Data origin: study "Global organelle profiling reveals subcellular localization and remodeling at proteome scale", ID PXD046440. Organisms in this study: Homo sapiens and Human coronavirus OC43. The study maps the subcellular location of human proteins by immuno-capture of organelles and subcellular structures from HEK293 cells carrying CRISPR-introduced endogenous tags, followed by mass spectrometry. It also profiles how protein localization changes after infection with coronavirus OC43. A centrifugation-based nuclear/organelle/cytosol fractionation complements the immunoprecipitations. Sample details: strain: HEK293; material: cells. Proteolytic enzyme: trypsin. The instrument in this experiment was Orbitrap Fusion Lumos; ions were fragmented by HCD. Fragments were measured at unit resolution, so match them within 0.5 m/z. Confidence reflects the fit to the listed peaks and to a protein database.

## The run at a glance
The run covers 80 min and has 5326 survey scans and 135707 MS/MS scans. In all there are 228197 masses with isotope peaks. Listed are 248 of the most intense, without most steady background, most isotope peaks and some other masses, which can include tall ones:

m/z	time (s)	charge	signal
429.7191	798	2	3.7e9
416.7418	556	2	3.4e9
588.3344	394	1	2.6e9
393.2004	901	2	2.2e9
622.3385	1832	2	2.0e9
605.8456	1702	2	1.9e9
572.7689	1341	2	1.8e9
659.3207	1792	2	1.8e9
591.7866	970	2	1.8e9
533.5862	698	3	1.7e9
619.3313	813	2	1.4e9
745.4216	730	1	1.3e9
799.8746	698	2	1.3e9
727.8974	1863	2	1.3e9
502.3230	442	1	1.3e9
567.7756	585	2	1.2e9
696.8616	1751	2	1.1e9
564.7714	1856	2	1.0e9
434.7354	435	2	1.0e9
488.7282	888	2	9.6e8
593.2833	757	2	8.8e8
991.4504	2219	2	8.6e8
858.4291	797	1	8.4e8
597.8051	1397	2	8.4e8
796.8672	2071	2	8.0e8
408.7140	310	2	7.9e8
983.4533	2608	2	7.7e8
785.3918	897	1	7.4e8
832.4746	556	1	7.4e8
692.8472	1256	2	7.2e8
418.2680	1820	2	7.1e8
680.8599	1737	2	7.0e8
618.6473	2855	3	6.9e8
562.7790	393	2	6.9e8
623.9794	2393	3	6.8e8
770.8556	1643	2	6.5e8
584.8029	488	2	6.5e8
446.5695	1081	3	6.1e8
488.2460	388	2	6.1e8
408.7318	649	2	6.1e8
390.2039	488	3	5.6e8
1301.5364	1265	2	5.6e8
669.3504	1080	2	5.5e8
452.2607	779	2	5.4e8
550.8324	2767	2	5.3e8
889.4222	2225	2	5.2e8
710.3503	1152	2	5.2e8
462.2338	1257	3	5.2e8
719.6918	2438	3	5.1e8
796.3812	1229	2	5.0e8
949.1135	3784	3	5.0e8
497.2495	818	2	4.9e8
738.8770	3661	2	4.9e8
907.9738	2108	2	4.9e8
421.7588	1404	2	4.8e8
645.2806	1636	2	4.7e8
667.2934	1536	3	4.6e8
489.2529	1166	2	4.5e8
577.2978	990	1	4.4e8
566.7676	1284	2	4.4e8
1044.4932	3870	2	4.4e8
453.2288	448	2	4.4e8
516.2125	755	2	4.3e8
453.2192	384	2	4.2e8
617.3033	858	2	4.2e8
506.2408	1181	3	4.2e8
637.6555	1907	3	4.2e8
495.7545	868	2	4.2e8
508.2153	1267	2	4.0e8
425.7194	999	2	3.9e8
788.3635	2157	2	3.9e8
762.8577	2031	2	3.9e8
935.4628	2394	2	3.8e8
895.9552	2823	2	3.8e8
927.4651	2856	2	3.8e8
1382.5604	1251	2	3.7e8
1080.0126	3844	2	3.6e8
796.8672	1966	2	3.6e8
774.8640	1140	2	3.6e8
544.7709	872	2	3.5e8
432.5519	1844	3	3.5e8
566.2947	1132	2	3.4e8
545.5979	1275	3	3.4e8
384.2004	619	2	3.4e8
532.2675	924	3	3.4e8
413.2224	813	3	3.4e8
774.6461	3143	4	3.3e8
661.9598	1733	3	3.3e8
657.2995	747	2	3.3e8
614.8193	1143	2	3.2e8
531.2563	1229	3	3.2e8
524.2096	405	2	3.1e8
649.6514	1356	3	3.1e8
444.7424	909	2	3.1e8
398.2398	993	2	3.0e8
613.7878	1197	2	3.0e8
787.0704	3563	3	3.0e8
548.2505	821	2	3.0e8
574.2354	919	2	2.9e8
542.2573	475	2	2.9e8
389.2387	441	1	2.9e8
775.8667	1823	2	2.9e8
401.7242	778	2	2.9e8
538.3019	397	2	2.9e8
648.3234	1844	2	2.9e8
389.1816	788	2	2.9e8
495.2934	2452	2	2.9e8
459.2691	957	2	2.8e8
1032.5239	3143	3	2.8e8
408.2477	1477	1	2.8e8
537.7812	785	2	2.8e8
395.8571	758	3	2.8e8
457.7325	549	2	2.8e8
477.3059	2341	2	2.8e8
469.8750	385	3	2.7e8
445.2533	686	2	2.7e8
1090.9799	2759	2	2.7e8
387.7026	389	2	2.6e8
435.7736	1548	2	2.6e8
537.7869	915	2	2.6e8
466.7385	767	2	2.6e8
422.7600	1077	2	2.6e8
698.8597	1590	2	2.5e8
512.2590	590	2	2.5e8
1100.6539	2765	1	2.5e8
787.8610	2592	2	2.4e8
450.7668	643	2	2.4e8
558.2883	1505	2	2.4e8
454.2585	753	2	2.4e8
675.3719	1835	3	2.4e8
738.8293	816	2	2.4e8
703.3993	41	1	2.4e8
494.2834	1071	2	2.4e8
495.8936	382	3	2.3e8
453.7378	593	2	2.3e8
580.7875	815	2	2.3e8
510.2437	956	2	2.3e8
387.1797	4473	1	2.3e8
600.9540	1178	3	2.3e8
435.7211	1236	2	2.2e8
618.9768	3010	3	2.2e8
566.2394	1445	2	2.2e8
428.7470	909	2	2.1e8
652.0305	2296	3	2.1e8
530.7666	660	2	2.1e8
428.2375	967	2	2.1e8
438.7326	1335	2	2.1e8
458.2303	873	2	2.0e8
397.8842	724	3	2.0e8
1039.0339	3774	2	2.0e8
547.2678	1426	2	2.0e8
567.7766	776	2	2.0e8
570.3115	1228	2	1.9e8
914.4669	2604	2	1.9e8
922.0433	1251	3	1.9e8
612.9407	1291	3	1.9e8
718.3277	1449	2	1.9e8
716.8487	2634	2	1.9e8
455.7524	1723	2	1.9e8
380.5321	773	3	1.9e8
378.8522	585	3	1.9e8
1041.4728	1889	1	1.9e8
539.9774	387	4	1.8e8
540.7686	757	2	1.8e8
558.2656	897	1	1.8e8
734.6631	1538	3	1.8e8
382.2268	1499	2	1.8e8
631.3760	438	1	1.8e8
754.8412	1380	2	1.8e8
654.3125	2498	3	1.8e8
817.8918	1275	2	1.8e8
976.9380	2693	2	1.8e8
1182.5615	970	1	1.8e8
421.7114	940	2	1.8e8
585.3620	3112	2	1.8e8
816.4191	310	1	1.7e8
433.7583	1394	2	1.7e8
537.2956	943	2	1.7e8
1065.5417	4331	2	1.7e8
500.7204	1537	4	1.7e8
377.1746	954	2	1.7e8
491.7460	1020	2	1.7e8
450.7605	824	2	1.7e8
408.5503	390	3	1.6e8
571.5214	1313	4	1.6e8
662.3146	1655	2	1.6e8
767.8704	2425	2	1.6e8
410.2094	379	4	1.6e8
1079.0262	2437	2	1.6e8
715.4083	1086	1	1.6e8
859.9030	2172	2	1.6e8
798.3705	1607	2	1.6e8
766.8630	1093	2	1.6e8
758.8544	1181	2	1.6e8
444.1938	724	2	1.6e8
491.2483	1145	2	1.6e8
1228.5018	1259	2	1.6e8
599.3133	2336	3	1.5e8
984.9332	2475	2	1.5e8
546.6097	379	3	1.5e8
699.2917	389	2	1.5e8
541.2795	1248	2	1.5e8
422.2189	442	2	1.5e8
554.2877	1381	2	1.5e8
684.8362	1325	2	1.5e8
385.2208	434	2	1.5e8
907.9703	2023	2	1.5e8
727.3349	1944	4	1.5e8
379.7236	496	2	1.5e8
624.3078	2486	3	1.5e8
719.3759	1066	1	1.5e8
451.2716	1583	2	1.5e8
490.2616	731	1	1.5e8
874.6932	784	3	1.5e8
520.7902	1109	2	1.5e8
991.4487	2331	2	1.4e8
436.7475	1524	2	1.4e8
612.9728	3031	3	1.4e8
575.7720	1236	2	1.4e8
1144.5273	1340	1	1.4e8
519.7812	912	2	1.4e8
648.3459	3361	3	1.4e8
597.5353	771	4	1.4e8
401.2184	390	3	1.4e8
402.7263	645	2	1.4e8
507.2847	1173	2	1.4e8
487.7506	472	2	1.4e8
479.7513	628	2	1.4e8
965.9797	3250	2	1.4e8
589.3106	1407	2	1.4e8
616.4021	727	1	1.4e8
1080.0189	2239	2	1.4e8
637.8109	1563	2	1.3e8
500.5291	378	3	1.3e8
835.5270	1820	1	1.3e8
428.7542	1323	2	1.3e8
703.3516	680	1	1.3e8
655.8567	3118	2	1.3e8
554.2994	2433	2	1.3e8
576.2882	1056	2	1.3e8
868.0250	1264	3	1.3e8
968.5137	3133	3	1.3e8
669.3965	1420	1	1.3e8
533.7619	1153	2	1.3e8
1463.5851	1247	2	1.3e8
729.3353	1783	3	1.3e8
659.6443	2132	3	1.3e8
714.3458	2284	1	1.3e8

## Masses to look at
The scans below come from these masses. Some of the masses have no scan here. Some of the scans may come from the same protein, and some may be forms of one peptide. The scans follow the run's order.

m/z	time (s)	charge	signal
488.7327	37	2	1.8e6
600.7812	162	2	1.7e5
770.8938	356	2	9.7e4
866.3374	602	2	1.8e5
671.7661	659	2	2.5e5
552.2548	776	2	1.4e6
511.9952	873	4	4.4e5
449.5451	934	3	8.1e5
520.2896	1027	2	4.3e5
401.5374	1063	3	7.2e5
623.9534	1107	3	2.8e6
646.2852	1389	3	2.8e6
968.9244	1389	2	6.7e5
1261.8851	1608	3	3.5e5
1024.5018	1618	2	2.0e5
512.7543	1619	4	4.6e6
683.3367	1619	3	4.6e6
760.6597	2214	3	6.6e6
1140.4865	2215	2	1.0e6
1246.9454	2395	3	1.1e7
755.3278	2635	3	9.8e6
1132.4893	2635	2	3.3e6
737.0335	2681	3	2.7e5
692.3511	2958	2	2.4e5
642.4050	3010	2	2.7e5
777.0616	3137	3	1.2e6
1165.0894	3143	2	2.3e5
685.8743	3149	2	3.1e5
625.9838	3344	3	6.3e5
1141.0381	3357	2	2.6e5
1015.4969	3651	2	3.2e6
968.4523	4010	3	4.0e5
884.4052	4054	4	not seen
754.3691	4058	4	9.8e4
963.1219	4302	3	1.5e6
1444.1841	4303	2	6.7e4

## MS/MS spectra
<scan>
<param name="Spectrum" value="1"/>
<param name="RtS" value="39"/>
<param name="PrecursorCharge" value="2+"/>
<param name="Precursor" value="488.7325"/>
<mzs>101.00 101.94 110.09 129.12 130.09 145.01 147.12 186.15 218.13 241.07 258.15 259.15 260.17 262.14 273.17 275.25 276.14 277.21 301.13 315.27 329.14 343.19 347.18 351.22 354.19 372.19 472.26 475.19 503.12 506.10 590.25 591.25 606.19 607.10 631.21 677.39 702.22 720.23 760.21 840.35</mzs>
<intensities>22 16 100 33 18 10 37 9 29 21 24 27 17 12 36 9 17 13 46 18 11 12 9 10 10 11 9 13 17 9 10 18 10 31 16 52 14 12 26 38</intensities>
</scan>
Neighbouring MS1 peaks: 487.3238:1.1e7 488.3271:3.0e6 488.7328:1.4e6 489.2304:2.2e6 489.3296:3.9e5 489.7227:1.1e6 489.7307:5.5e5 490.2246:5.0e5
Peptide call: QENVETEK, probability 0.99
From: Kinesin heavy chain isoform 5C (KIF5C, O60282)
Fragment assignments: 147.12 = y1 +K; 276.14 = y2 +E; 506.10 = y4 +ET; 258.15 = b2 +QE; 372.19 = b3 +N; 129.12 = y1-H2O; 259.15 = y2-NH3; 241.07 = b2-NH3; 354.19 = b3-H2O; 101.00 = a1

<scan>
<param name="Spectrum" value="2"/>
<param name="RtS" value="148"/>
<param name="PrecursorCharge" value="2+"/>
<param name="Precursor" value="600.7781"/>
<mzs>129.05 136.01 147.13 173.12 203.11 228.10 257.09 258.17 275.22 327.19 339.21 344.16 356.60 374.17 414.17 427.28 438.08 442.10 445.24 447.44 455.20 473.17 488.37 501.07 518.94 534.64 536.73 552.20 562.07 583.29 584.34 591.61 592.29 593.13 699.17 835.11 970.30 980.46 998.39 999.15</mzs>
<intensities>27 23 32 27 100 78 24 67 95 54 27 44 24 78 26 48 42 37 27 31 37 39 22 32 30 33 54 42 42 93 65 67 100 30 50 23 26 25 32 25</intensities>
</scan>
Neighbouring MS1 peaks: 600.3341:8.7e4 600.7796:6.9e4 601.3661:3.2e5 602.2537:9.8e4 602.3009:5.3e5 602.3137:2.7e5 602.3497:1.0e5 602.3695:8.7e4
Peptide call: EATSLHDANDK, probability 0.99
From: Liprin-alpha-3 (PPFIA3, O75145)
Fragment assignments: 147.13 = y1 +K; 562.07 = y5; 699.17 = y6 +H; 501.07 = y9 2+ +TSL; 129.05 = y1-H2O; 173.12 = a2; 591.61 = parent-H2O 2+

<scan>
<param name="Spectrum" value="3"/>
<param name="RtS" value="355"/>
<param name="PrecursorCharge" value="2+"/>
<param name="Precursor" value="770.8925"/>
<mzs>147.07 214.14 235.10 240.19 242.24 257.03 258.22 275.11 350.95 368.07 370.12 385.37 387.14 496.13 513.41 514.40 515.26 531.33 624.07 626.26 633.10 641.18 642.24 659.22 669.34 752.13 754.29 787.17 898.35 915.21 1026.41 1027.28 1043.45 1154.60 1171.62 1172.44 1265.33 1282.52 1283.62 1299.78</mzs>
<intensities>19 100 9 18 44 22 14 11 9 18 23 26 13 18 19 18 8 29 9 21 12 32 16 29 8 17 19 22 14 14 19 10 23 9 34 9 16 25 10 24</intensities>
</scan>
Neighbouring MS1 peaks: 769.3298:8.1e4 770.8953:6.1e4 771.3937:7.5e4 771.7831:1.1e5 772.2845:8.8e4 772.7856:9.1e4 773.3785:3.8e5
Peptide call: [+57.0215]-ALQQQQQQQQQK, probability 0.70
From: GRB10-interacting GYF protein 2 (GIGYF2, Q6Y7W6), if the peptide is right
Fragment assignments: 147.07 = y1 +K; 275.11 = y2 +Q; 531.33 = y4 +QQ; 659.22 = y5 +Q; 787.17 = y6 +Q; 915.21 = y7 +Q; 1043.45 = y8 +Q; 1171.62 = y9 +Q; 1299.78 = y10 +Q; 242.24 = b2 +[+57.0215]-AL; 370.12 = b3 +Q; 626.26 = b5 +QQ; 754.29 = b6 +Q; 257.03 = y2-H2O; 641.18 = y5-H2O; 898.35 = y7-NH3; 1026.41 = y8-NH3; 1282.52 = y10-NH3; 214.14 = a2; 642.24 = y5-H2O M+1; 1027.28 = y8-NH3 M+1; 1172.44 = y9 M+1; 1283.62 = y10-NH3 M+1

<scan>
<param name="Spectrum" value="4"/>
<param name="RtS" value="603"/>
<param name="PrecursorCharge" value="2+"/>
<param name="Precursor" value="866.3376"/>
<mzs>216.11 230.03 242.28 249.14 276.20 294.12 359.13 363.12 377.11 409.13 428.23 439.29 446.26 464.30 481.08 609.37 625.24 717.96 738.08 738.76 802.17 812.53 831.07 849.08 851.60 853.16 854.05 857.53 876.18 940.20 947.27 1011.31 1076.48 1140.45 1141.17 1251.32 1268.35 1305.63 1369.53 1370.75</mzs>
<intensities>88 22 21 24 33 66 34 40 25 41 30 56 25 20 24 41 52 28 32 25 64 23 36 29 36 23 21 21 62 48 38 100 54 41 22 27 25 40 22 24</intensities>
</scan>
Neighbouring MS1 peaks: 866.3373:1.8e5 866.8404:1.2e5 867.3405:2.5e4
Peptide call: SQM[+15.9949]TQEASDEAEDM[+15.9949]K, probability 0.99
From: Ankycorbin (RAI14, Q9P0K7)
Fragment assignments: 294.12 = y2 +M[+15.9949]K; 409.13 = y3 +D; 609.37 = y5 +AE; 738.08 = y6 +E; 853.16 = y7 +D; 940.20 = y8 +S; 1011.31 = y9 +A; 1140.45 = y10 +E; 1268.35 = y11 +Q; 1369.53 = y12 +T; 216.11 = b2 +SQ; 363.12 = b3 +M[+15.9949]; 464.30 = b4 +T; 276.20 = y2-H2O; 446.26 = b4-H2O; 857.53 = parent-H2O 2+

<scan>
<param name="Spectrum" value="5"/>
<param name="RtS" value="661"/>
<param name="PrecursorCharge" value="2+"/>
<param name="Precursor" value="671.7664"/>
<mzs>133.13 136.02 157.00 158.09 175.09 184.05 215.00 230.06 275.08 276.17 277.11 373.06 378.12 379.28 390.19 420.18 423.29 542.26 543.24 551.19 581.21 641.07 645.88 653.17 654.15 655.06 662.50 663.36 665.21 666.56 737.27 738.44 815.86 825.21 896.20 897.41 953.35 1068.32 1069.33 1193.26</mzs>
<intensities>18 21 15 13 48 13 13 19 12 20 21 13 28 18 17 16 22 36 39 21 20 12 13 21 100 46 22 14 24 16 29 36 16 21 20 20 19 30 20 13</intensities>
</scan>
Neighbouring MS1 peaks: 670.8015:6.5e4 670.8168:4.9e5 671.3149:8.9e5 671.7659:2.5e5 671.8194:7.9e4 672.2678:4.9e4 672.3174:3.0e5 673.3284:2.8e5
Peptide call: C[+57.0215]NDQC[+57.0215]NQFTR, probability 0.99
From: Coiled-coil domain-containing protein 66 (CCDC66, A2RUB6)
Fragment assignments: 175.09 = y1 +R; 276.17 = y2 +T; 423.29 = y3 +F; 551.19 = y4 +Q; 665.21 = y5 +N; 825.21 = y6 +C[+57.0215]; 953.35 = y7 +Q; 1068.32 = y8 +D; 275.08 = b2 +C[+57.0215]N; 390.19 = b3 +D; 157.00 = y1-H2O; 373.06 = b3-NH3; 133.13 = a1; 662.50 = parent-H2O 2+; 1069.33 = y8 M+1

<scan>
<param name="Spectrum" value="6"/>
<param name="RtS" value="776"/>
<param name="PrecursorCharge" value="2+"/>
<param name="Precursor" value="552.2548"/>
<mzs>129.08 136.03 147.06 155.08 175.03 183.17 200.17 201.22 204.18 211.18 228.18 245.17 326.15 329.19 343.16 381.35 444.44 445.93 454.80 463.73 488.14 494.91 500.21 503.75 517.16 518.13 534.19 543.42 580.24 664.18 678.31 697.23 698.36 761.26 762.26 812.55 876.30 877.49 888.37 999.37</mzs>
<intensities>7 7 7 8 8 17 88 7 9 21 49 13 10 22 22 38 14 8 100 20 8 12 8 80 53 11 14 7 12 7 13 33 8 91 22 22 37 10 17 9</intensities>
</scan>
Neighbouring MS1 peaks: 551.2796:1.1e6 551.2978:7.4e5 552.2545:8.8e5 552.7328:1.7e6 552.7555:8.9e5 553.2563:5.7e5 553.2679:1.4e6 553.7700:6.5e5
Peptide call: NLDPM[+15.9949]PSEGK, probability 0.99
From: Glucose-6-phosphate exchanger SLC37A4 (SLC37A4, O43826)
Fragment assignments: 147.06 = y1 +K; 204.18 = y2 +G; 517.16 = y5 +PSE; 664.18 = y6 +M[+15.9949]; 761.26 = y7 +P; 381.35 = y7 2+; 876.30 = y8 +D; 228.18 = b2 +NL; 343.16 = b3 +D; 129.08 = y1-H2O; 500.21 = y5-NH3; 211.18 = b2-NH3; 326.15 = b3-NH3; 200.17 = a2; 543.42 = parent-H2O 2+; 518.13 = y5 M+1; 762.26 = y7 M+1; 877.49 = y8 M+1

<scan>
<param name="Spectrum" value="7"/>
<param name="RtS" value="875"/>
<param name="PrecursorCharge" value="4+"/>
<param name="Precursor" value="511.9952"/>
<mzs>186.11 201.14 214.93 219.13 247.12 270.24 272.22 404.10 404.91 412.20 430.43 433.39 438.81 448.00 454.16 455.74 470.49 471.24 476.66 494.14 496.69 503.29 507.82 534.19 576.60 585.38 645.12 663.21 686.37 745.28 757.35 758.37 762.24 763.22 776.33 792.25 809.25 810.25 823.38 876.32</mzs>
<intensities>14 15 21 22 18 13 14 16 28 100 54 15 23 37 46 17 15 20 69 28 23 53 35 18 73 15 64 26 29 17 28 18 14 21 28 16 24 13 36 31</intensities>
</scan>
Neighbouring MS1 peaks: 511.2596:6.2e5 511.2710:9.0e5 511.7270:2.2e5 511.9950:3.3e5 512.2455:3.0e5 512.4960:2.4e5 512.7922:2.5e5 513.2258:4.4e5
Peptide call: RITEGEAHC[+57.0215]DIYGDRPR, probability 0.99
From: GATOR1 complex protein DEPDC5 (DEPDC5, O75140)
Fragment assignments: 763.22 = y6; 876.32 = y7 +I; 576.60 = y9 2+ +C[+57.0215]D; 645.12 = y10 2+ +H; 430.43 = y10 3+; 454.16 = y11 3+ +A; 270.24 = b2 +RI; 186.11 = b3 2+ +T; 686.37 = b6 +EGE; 757.35 = b7 +A; 448.00 = b8 2+ +H; 585.38 = b10 2+ +C[+57.0215]D; 809.25 = b14 2+; 272.22 = y2 or y4 2+; 438.81 = b8-H2O 2+ or y7 2+; 745.28 = y6-H2O or y12 2+; 758.37 = b7 M+1

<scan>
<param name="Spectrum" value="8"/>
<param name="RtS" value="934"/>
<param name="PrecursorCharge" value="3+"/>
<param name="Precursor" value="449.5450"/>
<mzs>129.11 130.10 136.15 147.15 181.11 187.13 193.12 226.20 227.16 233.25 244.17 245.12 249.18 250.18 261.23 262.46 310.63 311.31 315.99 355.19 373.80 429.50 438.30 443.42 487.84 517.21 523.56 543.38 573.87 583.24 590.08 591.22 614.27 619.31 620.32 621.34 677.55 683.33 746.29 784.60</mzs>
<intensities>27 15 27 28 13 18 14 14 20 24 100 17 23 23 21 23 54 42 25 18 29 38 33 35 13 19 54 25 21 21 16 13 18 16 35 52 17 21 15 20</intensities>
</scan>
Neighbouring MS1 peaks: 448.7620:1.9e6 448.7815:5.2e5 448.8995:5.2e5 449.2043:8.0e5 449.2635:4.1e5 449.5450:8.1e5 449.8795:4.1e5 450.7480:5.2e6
Peptide call: EDQVEYHEGLK, probability 0.99
From: Dedicator of cytokinesis protein 11 (DOCK11, Q5JSL3)
Fragment assignments: 147.15 = y1 +K; 583.24 = y5; 746.29 = y6 +Y; 438.30 = y7 2+ +E; 487.84 = y8 2+ +V; 129.11 = y1-H2O; 227.16 = b2-H2O; 355.19 = b3-H2O; 373.80 = y6 2+ or b6-H2O 2+; 136.15 = Y immonium

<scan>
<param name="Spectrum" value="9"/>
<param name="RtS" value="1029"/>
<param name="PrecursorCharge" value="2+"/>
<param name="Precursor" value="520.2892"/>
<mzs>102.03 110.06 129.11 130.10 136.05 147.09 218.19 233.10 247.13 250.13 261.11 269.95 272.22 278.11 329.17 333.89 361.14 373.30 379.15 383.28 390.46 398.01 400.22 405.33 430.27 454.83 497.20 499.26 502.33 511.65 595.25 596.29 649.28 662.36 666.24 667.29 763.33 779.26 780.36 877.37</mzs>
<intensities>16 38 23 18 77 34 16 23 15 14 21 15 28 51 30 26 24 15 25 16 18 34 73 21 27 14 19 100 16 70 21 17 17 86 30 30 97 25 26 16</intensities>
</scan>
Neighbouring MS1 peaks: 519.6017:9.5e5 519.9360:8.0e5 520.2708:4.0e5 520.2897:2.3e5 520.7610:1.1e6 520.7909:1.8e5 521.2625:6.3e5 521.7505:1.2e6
Peptide call: MNHLNVLAK, probability 0.99
From: Breast cancer anti-estrogen resistance protein 1 (BCAR1, P56945)
Fragment assignments: 147.09 = y1 +K; 430.27 = y4 +VLA; 329.17 = y6 2+ +LN; 398.01 = y7 2+ +H; 454.83 = y8 2+ +N; 383.28 = b3 +MNH; 129.11 = y1-H2O; 218.19 = y2 or a2; 511.65 = parent-H2O 2+; 110.06 = H immonium

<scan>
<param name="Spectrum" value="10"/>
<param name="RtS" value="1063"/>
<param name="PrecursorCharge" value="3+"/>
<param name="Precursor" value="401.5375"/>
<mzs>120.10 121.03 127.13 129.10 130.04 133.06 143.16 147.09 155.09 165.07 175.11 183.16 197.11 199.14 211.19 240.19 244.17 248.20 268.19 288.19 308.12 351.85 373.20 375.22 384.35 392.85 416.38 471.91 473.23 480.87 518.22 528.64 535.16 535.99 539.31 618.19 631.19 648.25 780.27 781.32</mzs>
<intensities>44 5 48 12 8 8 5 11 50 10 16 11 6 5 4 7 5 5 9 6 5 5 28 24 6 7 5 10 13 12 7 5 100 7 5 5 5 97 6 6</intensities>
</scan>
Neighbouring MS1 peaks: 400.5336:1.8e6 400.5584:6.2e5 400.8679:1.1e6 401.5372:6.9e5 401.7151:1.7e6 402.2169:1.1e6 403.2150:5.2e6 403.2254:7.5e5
Peptide call: FC[+57.0215]EQVHAAIK, probability 0.65
From: Cyclin-D1-binding protein 1 (CCNDBP1, O95273), if the peptide is right
Fragment assignments: 147.09 = y1 +K; 539.31 = y5; 308.12 = b2 +FC[+57.0215]; 129.10 = y1-H2O; 375.22 = y7-NH3 2+ or y7-H2O 2+; 120.10 = F immonium

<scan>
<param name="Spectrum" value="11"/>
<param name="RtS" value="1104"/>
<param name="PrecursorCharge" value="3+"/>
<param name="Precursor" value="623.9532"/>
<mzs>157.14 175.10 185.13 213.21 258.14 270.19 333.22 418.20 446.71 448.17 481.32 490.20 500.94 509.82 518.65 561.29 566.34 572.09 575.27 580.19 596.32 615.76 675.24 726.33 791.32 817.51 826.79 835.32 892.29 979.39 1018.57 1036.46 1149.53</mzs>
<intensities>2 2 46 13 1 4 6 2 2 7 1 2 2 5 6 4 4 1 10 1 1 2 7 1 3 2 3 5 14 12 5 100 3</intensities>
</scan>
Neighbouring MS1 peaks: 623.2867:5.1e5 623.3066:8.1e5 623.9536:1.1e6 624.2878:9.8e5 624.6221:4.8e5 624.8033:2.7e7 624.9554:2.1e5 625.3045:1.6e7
Peptide call: ESETAASEETLFNASQR, probability 0.75
From: Laminin subunit beta-1 (LAMB1, P07942), if the peptide is right
Fragment assignments: 175.10 = y1 +R; 575.27 = y5; 835.32 = y7 +LF; 418.20 = y7 2+; 157.14 = y1-H2O; 561.29 = a6

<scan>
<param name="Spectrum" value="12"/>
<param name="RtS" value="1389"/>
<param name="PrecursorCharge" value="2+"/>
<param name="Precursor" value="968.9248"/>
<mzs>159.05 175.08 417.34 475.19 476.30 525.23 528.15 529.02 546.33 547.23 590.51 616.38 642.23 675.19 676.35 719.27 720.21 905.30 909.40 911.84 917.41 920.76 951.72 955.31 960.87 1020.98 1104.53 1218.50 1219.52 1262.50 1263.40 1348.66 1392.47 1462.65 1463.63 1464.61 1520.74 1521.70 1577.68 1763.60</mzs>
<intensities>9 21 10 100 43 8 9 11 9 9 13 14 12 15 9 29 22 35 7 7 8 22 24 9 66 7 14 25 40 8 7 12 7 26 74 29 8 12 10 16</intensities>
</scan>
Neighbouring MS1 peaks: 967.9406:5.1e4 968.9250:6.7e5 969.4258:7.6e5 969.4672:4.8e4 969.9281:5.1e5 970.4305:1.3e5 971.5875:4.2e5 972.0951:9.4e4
Peptide call: IFREEQNGEDEDGGWR, probability 0.99
From: GRB10-interacting GYF protein 2 (GIGYF2, Q6Y7W6)
Fragment assignments: 175.08 = y1 +R; 475.19 = y4 +GGW; 719.27 = y6 +ED; 1262.50 = y11; 1520.74 = y13 +EE; 417.34 = b3 +IFR; 546.33 = b4 +E; 675.19 = b5 +E; 917.41 = b7 +QN; 1218.50 = b10 +GED; 1462.65 = b12 +ED; 528.15 = b4-H2O; 960.87 = parent-NH3 2+; 159.05 = W immonium; 476.30 = y4 M+1; 1263.40 = y11 M+1

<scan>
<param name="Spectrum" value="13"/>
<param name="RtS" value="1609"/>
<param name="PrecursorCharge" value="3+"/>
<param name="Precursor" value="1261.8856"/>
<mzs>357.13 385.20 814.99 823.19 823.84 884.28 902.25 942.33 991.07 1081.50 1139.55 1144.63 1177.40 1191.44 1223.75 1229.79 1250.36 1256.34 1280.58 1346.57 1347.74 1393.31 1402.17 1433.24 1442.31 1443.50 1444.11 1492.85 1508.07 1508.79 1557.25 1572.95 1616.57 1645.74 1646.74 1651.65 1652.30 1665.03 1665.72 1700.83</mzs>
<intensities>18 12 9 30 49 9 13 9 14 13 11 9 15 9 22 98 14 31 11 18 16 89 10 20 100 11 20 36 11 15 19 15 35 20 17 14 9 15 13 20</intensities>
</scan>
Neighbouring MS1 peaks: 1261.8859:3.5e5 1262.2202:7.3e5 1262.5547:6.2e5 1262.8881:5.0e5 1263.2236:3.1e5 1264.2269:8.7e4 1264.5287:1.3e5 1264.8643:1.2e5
Peptide call: VGVEASEETPQTSSSSARPGT[+79.9663]PSDHQSQEASQFER, probability 0.45 / VGVEASEETPQTSSS[+79.9663]SARPGTPSDHQSQEASQFER, probability 0.15 / VGVEASEETPQTSSSS[+79.9663]ARPGTPSDHQSQEASQFER, probability 0.15 / VGVEASEETPQTSS[+79.9663]SSARPGTPSDHQSQEASQFER, probability 0.05
From: GRB10-interacting GYF protein 2 (GIGYF2, Q6Y7W6), if the peptide is right
Fragment assignments for the first candidate: 1081.50 = y9; 1346.57 = y11 +HQ; 1645.74 = y14 +PSD; 991.07 = y17 2+ +PGT[+79.9663]; 1393.31 = y25 2+; 1665.03 = y30 2+; 385.20 = b4; 1508.07 = y28-H3PO4 2+; 884.28 = b9-H2O; 357.13 = a4; 823.84 = y22 3+ or y14 2+; 902.25 = b9 or b18 2+; 1191.44 = y21 2+ or y10-H2O; 1347.74 = y11 M+1; 1646.74 = y14 M+1

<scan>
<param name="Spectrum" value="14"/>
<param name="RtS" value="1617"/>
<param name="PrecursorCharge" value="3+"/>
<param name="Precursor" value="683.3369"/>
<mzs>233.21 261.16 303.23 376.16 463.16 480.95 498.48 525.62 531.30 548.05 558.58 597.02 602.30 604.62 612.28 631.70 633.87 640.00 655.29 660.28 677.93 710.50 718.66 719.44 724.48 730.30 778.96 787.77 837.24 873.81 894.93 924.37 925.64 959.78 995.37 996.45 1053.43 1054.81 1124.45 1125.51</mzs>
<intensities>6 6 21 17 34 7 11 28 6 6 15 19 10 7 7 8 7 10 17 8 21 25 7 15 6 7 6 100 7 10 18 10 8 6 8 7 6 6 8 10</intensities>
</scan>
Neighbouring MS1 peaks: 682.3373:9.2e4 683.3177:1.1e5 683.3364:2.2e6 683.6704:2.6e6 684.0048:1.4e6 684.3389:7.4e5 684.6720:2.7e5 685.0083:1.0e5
Peptide call: MEDVHQTLVAHGQALDAGR, probability 0.99
From: Breast cancer anti-estrogen resistance protein 1 (BCAR1, P56945)
Fragment assignments: 303.23 = y3 +AGR; 531.30 = y5 +LD; 602.30 = y6 +A; 730.30 = y7 +Q; 924.37 = y9 +HG; 463.16 = y9 2+; 995.37 = y10 +A; 498.48 = y10 2+; 548.05 = y11 2+ +V; 604.62 = y12 2+ +L; 655.29 = y13 2+ +T; 787.77 = y15 2+ +HQ; 525.62 = y15 3+; 837.24 = y16 2+ +V; 558.58 = y16 3+; 894.93 = y17 2+ +D; 597.02 = y17 3+; 640.00 = y18 3+ +E; 261.16 = b2 +ME; 376.16 = b3 +D; 612.28 = b5 +VH; 1053.43 = b9; 1124.45 = b10 +A; 631.70 = b11 2+ +H; 660.28 = b12 2+ +G; 873.81 = b16 2+; 233.21 = a2; 996.45 = y10 M+1

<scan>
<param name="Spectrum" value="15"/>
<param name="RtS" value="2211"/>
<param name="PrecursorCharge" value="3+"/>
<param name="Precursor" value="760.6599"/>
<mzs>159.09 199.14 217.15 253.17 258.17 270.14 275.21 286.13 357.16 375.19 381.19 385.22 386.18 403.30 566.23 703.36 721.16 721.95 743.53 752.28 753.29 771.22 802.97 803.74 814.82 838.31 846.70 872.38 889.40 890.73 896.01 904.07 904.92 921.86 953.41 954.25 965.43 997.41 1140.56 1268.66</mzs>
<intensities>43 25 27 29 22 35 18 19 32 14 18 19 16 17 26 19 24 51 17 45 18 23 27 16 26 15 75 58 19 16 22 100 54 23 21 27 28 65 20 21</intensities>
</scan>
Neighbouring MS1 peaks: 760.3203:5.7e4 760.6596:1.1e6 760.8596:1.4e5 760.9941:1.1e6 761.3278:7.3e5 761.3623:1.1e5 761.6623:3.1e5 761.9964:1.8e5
Peptide call: ASESVDSYGNSFM[+15.9949]HWYQQK, probability 0.99
Fragment assignments: 275.21 = y2 +QK; 403.30 = y3 +Q; 566.23 = y4 +Y; 752.28 = y5 +W; 889.40 = y6 +H; 721.16 = y11 2+; 802.97 = y12 2+ +Y; 846.70 = y13 2+ +S; 904.07 = y14 2+ +D; 953.41 = y15 2+ +V; 997.41 = y16 2+ +S; 375.19 = b4; 258.17 = y2-NH3; 385.22 = y3-H2O; 872.38 = y6-NH3; 270.14 = b3-H2O; 357.16 = b4-H2O; 753.29 = y5 M+1

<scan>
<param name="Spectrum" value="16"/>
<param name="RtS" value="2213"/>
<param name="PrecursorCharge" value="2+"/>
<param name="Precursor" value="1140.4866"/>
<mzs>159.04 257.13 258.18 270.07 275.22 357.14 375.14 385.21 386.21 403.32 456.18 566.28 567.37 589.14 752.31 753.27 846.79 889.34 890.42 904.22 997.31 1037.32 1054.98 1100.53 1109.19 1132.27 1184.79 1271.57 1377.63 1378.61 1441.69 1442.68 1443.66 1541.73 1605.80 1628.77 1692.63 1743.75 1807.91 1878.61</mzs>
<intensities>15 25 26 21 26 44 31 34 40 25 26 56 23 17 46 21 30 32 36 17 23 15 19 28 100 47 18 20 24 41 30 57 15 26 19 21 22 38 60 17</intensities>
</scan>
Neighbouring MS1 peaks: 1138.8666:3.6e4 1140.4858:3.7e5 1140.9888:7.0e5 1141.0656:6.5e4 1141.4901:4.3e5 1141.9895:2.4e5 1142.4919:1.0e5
The same neutral mass as scan 15, in a different charge state and at about the same time. Recurring here: that scan's y2, y3, y4, y5, y6, y13 2+, y14 2+ and y16 2+.
Peptide call: ASESVDSYGNSFM[+15.9949]HWYQQK, probability 0.99
Fragment assignments: 275.22 = y2 +QK; 403.32 = y3 +Q; 566.28 = y4 +Y; 752.31 = y5 +W; 889.34 = y6 +H; 1441.69 = y11; 846.79 = y13 2+ +SY; 904.22 = y14 2+ +D; 997.31 = y16 2+ +SV; 375.14 = b4; 589.14 = b6 +VD; 257.13 = y2-H2O; 258.18 = y2-NH3; 385.21 = y3-H2O; 386.21 = y3-NH3; 270.07 = b3-H2O; 357.14 = b4-H2O; 456.18 = b5-H2O; 1132.27 = parent-NH3 2+; 567.37 = y4 M+1; 753.27 = y5 M+1

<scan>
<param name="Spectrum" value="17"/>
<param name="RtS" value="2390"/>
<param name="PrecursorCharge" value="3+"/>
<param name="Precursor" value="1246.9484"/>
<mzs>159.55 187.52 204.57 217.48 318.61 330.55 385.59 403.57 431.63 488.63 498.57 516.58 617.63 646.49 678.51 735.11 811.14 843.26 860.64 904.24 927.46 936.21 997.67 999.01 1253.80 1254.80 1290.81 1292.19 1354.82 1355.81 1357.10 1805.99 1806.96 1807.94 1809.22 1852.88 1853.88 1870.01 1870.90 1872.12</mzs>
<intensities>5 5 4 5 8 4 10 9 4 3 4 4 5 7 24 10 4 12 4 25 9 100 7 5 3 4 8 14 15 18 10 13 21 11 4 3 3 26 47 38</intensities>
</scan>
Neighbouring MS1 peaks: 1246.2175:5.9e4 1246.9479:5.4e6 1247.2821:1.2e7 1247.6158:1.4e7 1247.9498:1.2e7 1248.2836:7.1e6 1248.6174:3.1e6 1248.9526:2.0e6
Peptide call: not identified

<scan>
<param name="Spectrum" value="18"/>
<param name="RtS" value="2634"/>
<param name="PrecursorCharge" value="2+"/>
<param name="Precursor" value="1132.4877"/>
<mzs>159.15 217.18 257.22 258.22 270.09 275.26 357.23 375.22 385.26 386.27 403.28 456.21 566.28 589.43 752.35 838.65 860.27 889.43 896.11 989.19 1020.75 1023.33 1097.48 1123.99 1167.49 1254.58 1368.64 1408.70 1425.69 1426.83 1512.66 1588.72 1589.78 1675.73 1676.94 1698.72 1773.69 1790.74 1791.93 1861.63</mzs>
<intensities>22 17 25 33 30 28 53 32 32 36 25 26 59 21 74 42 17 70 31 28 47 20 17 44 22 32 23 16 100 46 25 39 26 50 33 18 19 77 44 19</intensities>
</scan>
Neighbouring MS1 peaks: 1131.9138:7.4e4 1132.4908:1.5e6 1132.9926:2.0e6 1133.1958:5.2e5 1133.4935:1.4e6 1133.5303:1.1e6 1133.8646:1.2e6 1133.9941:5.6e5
Against scan 15, this peptide measures about 16.00 Da lighter. Recurring here: that scan's b4, y2, y3, y4, y5 and y6. Shifted by that mass, divided by the ion's charge: that scan's y13 2+ to 838.65, y14 2+ to 896.11, y16 2+ to 989.19.
Peptide call: ASESVDSYGNSFMHWYQQK, probability 0.99
Fragment assignments: 275.26 = y2 +QK; 403.28 = y3 +Q; 566.28 = y4 +Y; 752.35 = y5 +W; 889.43 = y6 +H; 1167.49 = y8 +FM; 1254.58 = y9 +S; 1368.64 = y10 +N; 1425.69 = y11 +G; 1588.72 = y12 +Y; 1675.73 = y13 +S; 838.65 = y13 2+; 1790.74 = y14 +D; 896.11 = y14 2+; 989.19 = y16 2+ +SV; 375.22 = b4; 589.43 = b6 +VD; 1097.48 = b11; 1512.66 = b14 +FMH; 1698.72 = b15 +W; 1861.63 = b16 +Y; 257.22 = y2-H2O; 385.26 = y3-H2O; 1408.70 = y11-NH3; 1773.69 = y14-NH3; 270.09 = b3-H2O; 357.23 = b4-H2O; 456.21 = b5-H2O; 1426.83 = y11 M+1; 1589.78 = y12 M+1; 1791.93 = y14 M+1

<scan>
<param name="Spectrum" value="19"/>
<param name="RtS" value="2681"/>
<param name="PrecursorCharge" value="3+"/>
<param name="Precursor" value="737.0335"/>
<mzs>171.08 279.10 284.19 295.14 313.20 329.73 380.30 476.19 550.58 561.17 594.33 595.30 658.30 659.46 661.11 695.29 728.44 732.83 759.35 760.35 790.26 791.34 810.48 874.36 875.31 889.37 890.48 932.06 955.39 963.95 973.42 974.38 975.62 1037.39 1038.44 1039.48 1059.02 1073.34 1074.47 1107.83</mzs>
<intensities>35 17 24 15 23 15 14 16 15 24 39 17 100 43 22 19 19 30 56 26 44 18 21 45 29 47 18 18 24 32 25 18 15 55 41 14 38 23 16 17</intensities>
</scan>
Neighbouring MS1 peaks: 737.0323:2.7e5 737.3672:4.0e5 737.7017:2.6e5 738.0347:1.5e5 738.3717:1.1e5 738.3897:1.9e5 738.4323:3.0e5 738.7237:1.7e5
Peptide call: GLLPSQYGQEVYDTPPM[+15.9949]AVK, probability 0.90
From: Breast cancer anti-estrogen resistance protein 1 (BCAR1, P56945)
Fragment assignments: 561.17 = y5; 658.30 = y6 +P; 329.73 = y6 2+; 874.36 = y8 +DT; 1037.39 = y9 +Y; 171.08 = b2 +GL; 284.19 = b3 +L; 1073.34 = b10; 973.42 = b18-H2O 2+; 380.30 = y7 2+ or b7 2+; 759.35 = y7 or b7; 659.46 = y6 M+1; 875.31 = y8 M+1; 1038.44 = y9 M+1; 1074.47 = b10 M+1

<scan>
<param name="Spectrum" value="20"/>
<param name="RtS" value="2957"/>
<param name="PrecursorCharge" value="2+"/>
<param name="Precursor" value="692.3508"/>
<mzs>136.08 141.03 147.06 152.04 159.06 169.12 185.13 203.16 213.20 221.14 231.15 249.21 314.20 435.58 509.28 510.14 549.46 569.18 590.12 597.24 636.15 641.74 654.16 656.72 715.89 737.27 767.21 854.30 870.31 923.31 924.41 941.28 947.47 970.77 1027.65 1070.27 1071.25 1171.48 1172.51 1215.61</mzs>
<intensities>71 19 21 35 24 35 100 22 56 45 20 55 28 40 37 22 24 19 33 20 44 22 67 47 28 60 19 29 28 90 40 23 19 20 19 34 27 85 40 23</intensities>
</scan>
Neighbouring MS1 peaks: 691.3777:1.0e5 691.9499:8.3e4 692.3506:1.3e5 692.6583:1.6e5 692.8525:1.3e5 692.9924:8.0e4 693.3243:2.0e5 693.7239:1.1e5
Peptide call: LVTFWTSC[+57.0215]LEK, probability 0.99
From: GATOR1 complex protein DEPDC5 (DEPDC5, O75140)
Fragment assignments: 147.06 = y1 +K; 549.46 = y4 +C[+57.0215]LE; 636.15 = y5 +S; 737.27 = y6 +T; 923.31 = y7 +W; 1070.27 = y8 +F; 1171.48 = y9 +T; 213.20 = b2 +LV; 314.20 = b3 +T; 185.13 = a2; 159.06 = W immonium; 924.41 = y7 M+1; 1071.25 = y8 M+1; 1172.51 = y9 M+1

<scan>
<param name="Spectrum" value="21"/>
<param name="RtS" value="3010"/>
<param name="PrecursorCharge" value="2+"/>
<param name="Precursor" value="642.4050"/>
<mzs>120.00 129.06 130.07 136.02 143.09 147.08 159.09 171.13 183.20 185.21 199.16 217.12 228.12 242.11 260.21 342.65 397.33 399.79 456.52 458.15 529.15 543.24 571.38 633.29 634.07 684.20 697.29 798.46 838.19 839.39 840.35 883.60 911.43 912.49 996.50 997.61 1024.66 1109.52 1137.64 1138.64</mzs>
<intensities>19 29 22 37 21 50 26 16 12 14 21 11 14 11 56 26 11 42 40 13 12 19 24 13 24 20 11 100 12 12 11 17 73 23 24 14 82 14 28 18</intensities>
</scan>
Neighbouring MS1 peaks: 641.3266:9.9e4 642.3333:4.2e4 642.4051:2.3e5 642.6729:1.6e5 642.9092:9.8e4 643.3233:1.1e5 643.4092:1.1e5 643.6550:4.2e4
Peptide call: RATEILNLLLK, probability 0.99
From: Kinesin heavy chain isoform 5C (KIF5C, O60282)
Fragment assignments: 147.08 = y1 +K; 260.21 = y2 +L; 529.15 = y9 2+; 228.12 = b2 +RA; 458.15 = b4 +TE; 571.38 = b5 +I; 684.20 = b6 +L; 342.65 = b6 2+; 798.46 = b7 +N; 399.79 = b7 2+; 911.43 = b8 +L; 456.52 = b8 2+; 1024.66 = b9 +L; 1137.64 = b10 +L; 242.11 = y2-H2O; 129.06 = a1 or y1-H2O; 633.29 = parent-H2O 2+; 912.49 = b8 M+1; 1138.64 = b10 M+1

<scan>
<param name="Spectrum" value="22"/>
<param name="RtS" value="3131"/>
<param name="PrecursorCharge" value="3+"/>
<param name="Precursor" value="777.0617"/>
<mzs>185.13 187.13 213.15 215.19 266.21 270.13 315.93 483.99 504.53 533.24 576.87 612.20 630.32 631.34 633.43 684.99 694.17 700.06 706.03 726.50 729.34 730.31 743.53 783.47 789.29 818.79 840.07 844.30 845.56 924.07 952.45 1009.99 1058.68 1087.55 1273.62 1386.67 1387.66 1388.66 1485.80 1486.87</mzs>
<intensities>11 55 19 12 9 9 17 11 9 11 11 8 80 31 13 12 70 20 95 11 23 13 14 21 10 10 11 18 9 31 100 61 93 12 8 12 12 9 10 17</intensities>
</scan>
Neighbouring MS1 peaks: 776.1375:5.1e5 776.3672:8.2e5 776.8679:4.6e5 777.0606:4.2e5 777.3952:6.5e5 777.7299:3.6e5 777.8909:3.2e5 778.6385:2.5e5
Peptide call: DVPDGPLLREETYDVPPAFAK, probability 0.99
From: Breast cancer anti-estrogen resistance protein 1 (BCAR1, P56945)
Fragment assignments: 533.24 = y5; 630.32 = y6 +P; 315.93 = y6 2+; 729.34 = y7 +V; 844.30 = y8 +D; 504.53 = y9 2+ +Y; 818.79 = y14 2+; 952.45 = y17 2+ +GPL; 1009.99 = y18 2+ +D; 706.03 = y19 3+ +P; 215.19 = b2 +DV; 483.99 = b5 +PDG; 694.17 = b7 +PL; 1485.80 = b13; 743.53 = b13 2+; 612.20 = y6-H2O; 789.29 = b8-H2O; 187.13 = a2; 631.34 = y6 M+1; 730.31 = y7 M+1

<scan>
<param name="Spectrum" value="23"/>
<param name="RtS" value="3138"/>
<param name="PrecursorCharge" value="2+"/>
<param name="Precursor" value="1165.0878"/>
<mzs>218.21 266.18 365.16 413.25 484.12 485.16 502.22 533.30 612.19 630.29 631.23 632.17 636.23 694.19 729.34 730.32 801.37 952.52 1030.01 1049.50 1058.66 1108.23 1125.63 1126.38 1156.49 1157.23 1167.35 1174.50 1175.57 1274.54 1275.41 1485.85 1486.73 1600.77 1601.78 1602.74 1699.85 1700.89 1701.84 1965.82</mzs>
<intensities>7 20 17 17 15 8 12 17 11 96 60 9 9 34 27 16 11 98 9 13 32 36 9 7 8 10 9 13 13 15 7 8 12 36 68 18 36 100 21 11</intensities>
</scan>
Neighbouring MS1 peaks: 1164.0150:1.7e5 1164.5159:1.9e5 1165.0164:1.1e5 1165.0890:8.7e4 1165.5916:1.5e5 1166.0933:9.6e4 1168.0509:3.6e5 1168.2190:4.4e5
The same neutral mass as scan 22, in a different charge state and at about the same time. The peaks in common include scan 22's b5, b7, b13, y5, y6 and y7.
Peptide call: DVPDGPLLREETYDVPPAFAK, probability 0.90
From: Breast cancer anti-estrogen resistance protein 1 (BCAR1, P56945)
Fragment assignments: 218.21 = y2 +AK; 365.16 = y3 +F; 533.30 = y5 +PA; 630.29 = y6 +P; 729.34 = y7 +V; 484.12 = b5; 694.19 = b7 +PL; 1485.85 = b13; 1600.77 = b14 +D; 1699.85 = b15 +V; 612.19 = y6-H2O; 730.32 = y7 M+1

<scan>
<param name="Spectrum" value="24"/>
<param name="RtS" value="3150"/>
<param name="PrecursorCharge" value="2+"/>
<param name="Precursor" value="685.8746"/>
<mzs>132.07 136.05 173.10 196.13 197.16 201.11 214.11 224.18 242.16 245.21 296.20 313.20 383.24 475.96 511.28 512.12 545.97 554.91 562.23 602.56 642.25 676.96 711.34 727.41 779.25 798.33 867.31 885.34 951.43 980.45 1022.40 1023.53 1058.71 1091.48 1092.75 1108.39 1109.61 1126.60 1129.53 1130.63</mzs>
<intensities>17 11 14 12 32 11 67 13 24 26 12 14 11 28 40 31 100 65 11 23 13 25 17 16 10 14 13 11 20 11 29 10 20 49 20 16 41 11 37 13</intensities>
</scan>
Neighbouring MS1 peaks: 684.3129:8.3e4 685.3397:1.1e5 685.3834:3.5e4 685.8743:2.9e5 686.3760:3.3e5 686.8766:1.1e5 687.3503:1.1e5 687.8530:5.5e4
Peptide call: QLASFLHGNASLL, probability 0.90
From: Breast cancer anti-estrogen resistance protein 1 (BCAR1, P56945)
Fragment assignments: 132.07 = y1 +L; 245.21 = y2 +L; 711.34 = y7; 1058.71 = y10 +SFL; 1129.53 = y11 +A; 242.16 = b2 +QL; 313.20 = b3 +A; 1126.60 = b11; 224.18 = b2-H2O; 296.20 = b3-NH3; 383.24 = b4-NH3; 951.43 = b9-NH3; 214.11 = a2; 676.96 = parent-H2O 2+; 1130.63 = y11 M+1

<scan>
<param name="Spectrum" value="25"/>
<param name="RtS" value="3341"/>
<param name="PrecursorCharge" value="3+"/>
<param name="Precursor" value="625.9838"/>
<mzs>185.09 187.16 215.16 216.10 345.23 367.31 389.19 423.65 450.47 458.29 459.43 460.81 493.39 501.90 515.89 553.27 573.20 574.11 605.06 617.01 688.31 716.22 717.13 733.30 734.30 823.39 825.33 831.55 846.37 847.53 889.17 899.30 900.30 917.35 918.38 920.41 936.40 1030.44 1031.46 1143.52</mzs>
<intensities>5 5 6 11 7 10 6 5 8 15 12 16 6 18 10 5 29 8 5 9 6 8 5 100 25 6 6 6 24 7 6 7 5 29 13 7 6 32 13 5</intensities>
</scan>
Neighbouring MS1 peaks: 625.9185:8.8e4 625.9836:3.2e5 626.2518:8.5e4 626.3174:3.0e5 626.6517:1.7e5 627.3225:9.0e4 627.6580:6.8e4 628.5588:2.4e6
Peptide call: unknown

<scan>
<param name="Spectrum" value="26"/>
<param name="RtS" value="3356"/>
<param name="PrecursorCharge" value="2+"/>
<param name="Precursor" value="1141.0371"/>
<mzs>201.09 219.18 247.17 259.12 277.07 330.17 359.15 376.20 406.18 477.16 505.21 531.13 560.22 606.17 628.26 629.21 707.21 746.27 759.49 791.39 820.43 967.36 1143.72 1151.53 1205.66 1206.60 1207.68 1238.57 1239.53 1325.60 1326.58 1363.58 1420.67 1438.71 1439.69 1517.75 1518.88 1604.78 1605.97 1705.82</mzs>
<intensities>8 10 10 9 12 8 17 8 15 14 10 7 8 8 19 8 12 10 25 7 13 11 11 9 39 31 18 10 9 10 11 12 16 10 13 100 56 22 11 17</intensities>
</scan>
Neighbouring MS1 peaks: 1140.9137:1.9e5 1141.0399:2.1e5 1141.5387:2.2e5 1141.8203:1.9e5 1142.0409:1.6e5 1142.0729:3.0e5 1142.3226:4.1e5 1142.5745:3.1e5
Peptide call: VFEEATSPGPDLAFLTSC[+57.0215]PDK, probability 0.99
From: Protein FAM117A (FAM117A, Q9C073)
Fragment assignments: 359.15 = y3 +PDK; 606.17 = y5 +SC[+57.0215]; 707.21 = y6 +T; 820.43 = y7 +L; 967.36 = y8 +F; 1151.53 = y10 +LA; 1363.58 = y12 +PD; 1420.67 = y13 +G; 1517.75 = y14 +P; 759.49 = y14 2+; 1604.78 = y15 +S; 1705.82 = y16 +T; 247.17 = b2 +VF; 376.20 = b3 +E; 505.21 = b4 +E; 746.27 = b7-H2O; 219.18 = a2; 477.16 = a4; 1518.88 = y14 M+1; 1605.97 = y15 M+1

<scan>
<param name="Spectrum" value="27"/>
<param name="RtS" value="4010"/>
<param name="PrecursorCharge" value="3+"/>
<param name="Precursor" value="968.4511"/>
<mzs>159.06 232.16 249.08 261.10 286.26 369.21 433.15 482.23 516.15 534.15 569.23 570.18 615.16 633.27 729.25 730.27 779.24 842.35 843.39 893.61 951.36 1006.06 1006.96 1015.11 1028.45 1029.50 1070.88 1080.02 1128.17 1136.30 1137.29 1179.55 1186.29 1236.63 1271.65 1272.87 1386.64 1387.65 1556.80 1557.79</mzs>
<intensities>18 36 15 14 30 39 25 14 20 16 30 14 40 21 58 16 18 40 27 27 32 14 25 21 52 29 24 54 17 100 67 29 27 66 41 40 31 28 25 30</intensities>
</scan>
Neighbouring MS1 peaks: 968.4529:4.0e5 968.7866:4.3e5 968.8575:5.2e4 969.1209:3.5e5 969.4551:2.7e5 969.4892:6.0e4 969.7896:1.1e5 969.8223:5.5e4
Peptide call: GDIM[+15.9949]TVLEQDTQGLDGWWLC[+57.0215]SLHGR, probability 0.99
From: Breast cancer anti-estrogen resistance protein 1 (BCAR1, P56945)
Fragment assignments: 232.16 = y2 +GR; 369.21 = y3 +H; 482.23 = y4 +L; 569.23 = y5 +S; 729.25 = y6 +C[+57.0215]; 842.35 = y7 +L; 1028.45 = y8 +W; 1271.65 = y10 +GW; 1386.64 = y11 +D; 1556.80 = y13 +GL; 779.24 = y13 2+; 893.61 = y15 2+ +TQ; 951.36 = y16 2+ +D; 1015.11 = y17 2+ +Q; 1136.30 = y19 2+ +LE; 286.26 = b3 +GDI; 433.15 = b4 +M[+15.9949]; 534.15 = b5 +T; 633.27 = b6 +V; 1006.06 = y17-H2O 2+; 516.15 = b5-H2O; 1070.88 = y18-H2O 2+ or y18-NH3 2+; 159.06 = W immonium; 570.18 = y5 M+1; 730.27 = y6 M+1; 843.39 = y7 M+1; 1029.50 = y8 M+1; 1387.65 = y11 M+1; 1557.79 = y13 M+1

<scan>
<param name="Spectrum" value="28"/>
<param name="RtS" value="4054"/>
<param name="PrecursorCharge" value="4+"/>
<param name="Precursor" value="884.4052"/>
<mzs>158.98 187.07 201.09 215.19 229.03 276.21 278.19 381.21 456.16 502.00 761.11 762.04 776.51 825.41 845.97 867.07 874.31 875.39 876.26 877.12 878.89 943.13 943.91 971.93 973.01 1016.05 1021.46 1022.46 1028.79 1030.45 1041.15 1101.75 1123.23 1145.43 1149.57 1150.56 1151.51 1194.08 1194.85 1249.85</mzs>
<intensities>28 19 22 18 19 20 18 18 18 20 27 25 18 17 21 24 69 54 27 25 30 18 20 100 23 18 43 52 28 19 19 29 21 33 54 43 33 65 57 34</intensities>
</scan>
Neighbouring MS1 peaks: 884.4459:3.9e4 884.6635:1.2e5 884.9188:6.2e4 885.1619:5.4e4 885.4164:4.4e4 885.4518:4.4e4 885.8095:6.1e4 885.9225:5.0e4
Peptide call: unknown

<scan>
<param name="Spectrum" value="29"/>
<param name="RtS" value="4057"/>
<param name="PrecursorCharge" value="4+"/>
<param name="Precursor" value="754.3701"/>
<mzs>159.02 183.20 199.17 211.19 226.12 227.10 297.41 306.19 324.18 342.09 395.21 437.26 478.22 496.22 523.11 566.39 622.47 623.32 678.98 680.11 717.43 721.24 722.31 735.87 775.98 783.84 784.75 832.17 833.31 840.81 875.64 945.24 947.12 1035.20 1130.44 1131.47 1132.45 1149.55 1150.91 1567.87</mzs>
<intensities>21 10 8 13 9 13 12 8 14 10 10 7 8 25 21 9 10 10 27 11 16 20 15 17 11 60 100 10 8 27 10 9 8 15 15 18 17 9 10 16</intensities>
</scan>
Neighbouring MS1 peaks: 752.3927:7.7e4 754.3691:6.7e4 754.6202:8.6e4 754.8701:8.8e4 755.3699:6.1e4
Peptide call: ASHVTPQPEDSWIPLLINAIDHC[+57.0215]MNR, probability 0.99
From: Cyclin-D1-binding protein 1 (CCNDBP1, O95273)
Fragment assignments: 717.43 = y5; 945.24 = y7 +ID; 1130.44 = y9 +NA; 622.47 = y10 2+ +I; 678.98 = y11 2+ +L; 735.87 = y12 2+ +L; 783.84 = y13 2+ +P; 395.21 = b4; 496.22 = b5 +T; 297.41 = b6 2+ +P; 721.24 = b7 +Q; 478.22 = b5-H2O; 1131.47 = b11-H2O; 832.17 = y6 or y14-NH3 2+; 840.81 = y14 2+ or y21 3+; 1149.55 = b11 or b21 2+

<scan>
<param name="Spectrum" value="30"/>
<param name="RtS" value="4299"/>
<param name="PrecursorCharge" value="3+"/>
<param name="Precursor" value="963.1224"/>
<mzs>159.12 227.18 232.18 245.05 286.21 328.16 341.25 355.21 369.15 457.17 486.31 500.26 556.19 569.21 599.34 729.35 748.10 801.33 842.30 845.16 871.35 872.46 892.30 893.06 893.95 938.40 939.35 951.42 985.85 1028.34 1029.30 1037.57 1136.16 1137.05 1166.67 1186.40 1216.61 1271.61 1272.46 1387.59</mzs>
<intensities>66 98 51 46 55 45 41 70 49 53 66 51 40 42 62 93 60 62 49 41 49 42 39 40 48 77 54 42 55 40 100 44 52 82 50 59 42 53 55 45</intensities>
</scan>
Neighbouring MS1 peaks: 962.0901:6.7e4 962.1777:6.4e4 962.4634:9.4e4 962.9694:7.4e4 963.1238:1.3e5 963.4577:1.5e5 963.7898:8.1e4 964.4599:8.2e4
Relative to scan 27, the neutral mass is about 15.99 Da lighter. The peaks in common include that scan's y2, y3, y5, y6, y7, y10, y16 2+ and y19 2+.
Peptide call: GDIMTVLEQDTQGLDGWWLC[+57.0215]SLHGR, probability 0.90
From: Breast cancer anti-estrogen resistance protein 1 (BCAR1, P56945)
Fragment assignments: 232.18 = y2 +GR; 369.15 = y3 +H; 569.21 = y5 +SL; 729.35 = y6 +C[+57.0215]; 842.30 = y7 +L; 1271.61 = y10 +GWW; 951.42 = y16 2+; 1136.16 = y19 2+ +LEQ; 286.21 = b3 +GDI; 500.26 = b5-H2O; 599.34 = b6-H2O; 159.12 = W immonium

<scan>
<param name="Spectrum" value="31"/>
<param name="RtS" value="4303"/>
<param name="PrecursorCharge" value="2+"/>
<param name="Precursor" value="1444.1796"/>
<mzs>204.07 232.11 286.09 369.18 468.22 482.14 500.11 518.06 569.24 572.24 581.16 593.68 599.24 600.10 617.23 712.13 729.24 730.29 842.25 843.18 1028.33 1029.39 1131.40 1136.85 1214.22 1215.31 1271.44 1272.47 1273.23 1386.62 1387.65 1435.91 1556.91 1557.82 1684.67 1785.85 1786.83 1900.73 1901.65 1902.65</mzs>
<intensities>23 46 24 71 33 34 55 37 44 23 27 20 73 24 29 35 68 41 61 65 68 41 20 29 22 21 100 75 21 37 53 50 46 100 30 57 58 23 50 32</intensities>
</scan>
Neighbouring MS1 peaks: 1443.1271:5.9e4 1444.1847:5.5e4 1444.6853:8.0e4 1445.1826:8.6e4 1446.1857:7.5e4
The same neutral mass as scan 30, in a different charge state and at about the same time. The peaks in common include that scan's b3, y2, y3, y5, y6, y7 and y10.
Peptide call: GDIMTVLEQDTQGLDGWWLC[+57.0215]SLHGR, probability 0.99
From: Breast cancer anti-estrogen resistance protein 1 (BCAR1, P56945)
Fragment assignments: 232.11 = y2 +GR; 369.18 = y3 +H; 482.14 = y4 +L; 569.24 = y5 +S; 729.24 = y6 +C[+57.0215]; 842.25 = y7 +L; 1028.33 = y8 +W; 1214.22 = y9 +W; 1271.44 = y10 +G; 1386.62 = y11 +D; 1556.91 = y13 +GL; 1684.67 = y14 +Q; 843.18 = y14 2+; 1785.85 = y15 +T; 1900.73 = y16 +D; 286.09 = b3 +GDI; 518.06 = b5 +MT; 617.23 = b6 +V; 500.11 = b5-H2O; 599.24 = b6-H2O; 712.13 = b7-H2O or y6-NH3; 1435.91 = parent-NH3 2+; 600.10 = b6-H2O M+1; 1029.39 = y8 M+1; 1272.47 = y10 M+1; 1786.83 = y15 M+1

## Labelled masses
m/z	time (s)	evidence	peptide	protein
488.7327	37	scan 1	QENVETEK	KIF5C
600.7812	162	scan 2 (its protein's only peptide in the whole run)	EATSLHDANDK	PPFIA3 (rests on one peptide)
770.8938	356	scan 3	[+57.0215]-ALQQQQQQQQQK (uncertain)	GIGYF2, if the peptide is right
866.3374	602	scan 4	SQM[+15.9949]TQEASDEAEDM[+15.9949]K	RAI14
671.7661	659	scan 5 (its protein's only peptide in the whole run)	C[+57.0215]NDQC[+57.0215]NQFTR	CCDC66 (rests on one peptide)
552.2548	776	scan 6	NLDPM[+15.9949]PSEGK	SLC37A4
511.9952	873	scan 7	RITEGEAHC[+57.0215]DIYGDRPR	DEPDC5
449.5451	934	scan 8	EDQVEYHEGLK	DOCK11
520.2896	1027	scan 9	MNHLNVLAK	BCAR1
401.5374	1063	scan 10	FC[+57.0215]EQVHAAIK (uncertain)	CCNDBP1, if the peptide is right
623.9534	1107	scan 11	ESETAASEETLFNASQR (uncertain)	LAMB1, if the peptide is right
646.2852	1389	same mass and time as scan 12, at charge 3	IFREEQNGEDEDGGWR	GIGYF2
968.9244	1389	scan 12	IFREEQNGEDEDGGWR	GIGYF2
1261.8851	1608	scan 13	VGVEASEETPQTSSSSARPGT[+79.9663]PSDHQSQEASQFER (only a guess)	GIGYF2, if the peptide is right
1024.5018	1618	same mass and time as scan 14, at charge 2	MEDVHQTLVAHGQALDAGR	BCAR1
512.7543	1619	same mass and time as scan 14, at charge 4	MEDVHQTLVAHGQALDAGR	BCAR1
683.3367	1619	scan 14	MEDVHQTLVAHGQALDAGR	BCAR1
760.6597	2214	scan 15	ASESVDSYGNSFM[+15.9949]HWYQQK	-
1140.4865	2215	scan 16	ASESVDSYGNSFM[+15.9949]HWYQQK	-
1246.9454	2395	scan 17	unlabelled	-
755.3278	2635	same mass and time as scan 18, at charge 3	ASESVDSYGNSFMHWYQQK	-
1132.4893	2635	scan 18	ASESVDSYGNSFMHWYQQK	-
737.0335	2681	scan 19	GLLPSQYGQEVYDTPPM[+15.9949]AVK	BCAR1
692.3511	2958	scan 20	LVTFWTSC[+57.0215]LEK	DEPDC5
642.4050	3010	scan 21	RATEILNLLLK	KIF5C
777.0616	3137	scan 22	DVPDGPLLREETYDVPPAFAK	BCAR1
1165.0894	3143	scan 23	DVPDGPLLREETYDVPPAFAK	BCAR1
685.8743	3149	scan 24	QLASFLHGNASLL	BCAR1
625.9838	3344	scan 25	unlabelled	-
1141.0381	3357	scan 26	VFEEATSPGPDLAFLTSC[+57.0215]PDK	FAM117A
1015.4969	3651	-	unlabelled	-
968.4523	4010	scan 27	GDIM[+15.9949]TVLEQDTQGLDGWWLC[+57.0215]SLHGR	BCAR1
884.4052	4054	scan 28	unlabelled	-
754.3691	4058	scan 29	ASHVTPQPEDSWIPLLINAIDHC[+57.0215]MNR	CCNDBP1
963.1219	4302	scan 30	GDIMTVLEQDTQGLDGWWLC[+57.0215]SLHGR	BCAR1
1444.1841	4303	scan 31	GDIMTVLEQDTQGLDGWWLC[+57.0215]SLHGR	BCAR1

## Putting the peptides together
- Scans 1 and 21: 2 peptides of Kinesin heavy chain isoform 5C (KIF5C, O60282). These scans cover residues 215-222 and 546-556 of its 957 residues.
- Scans 7 and 20: 2 peptides of GATOR1 complex protein DEPDC5 (DEPDC5, O75140). These scans cover residues 958-974 and 1587-1597 of its 1603 residues.
- Scans 9, 14, 19, 22, 23, 24, 27, 30 and 31: 6 peptides of Breast cancer anti-estrogen resistance protein 1 (BCAR1, P56945). These scans cover residues 1-9, 27-51, 256-275, 315-335, 548-566 and 592-604 of its 870 residues.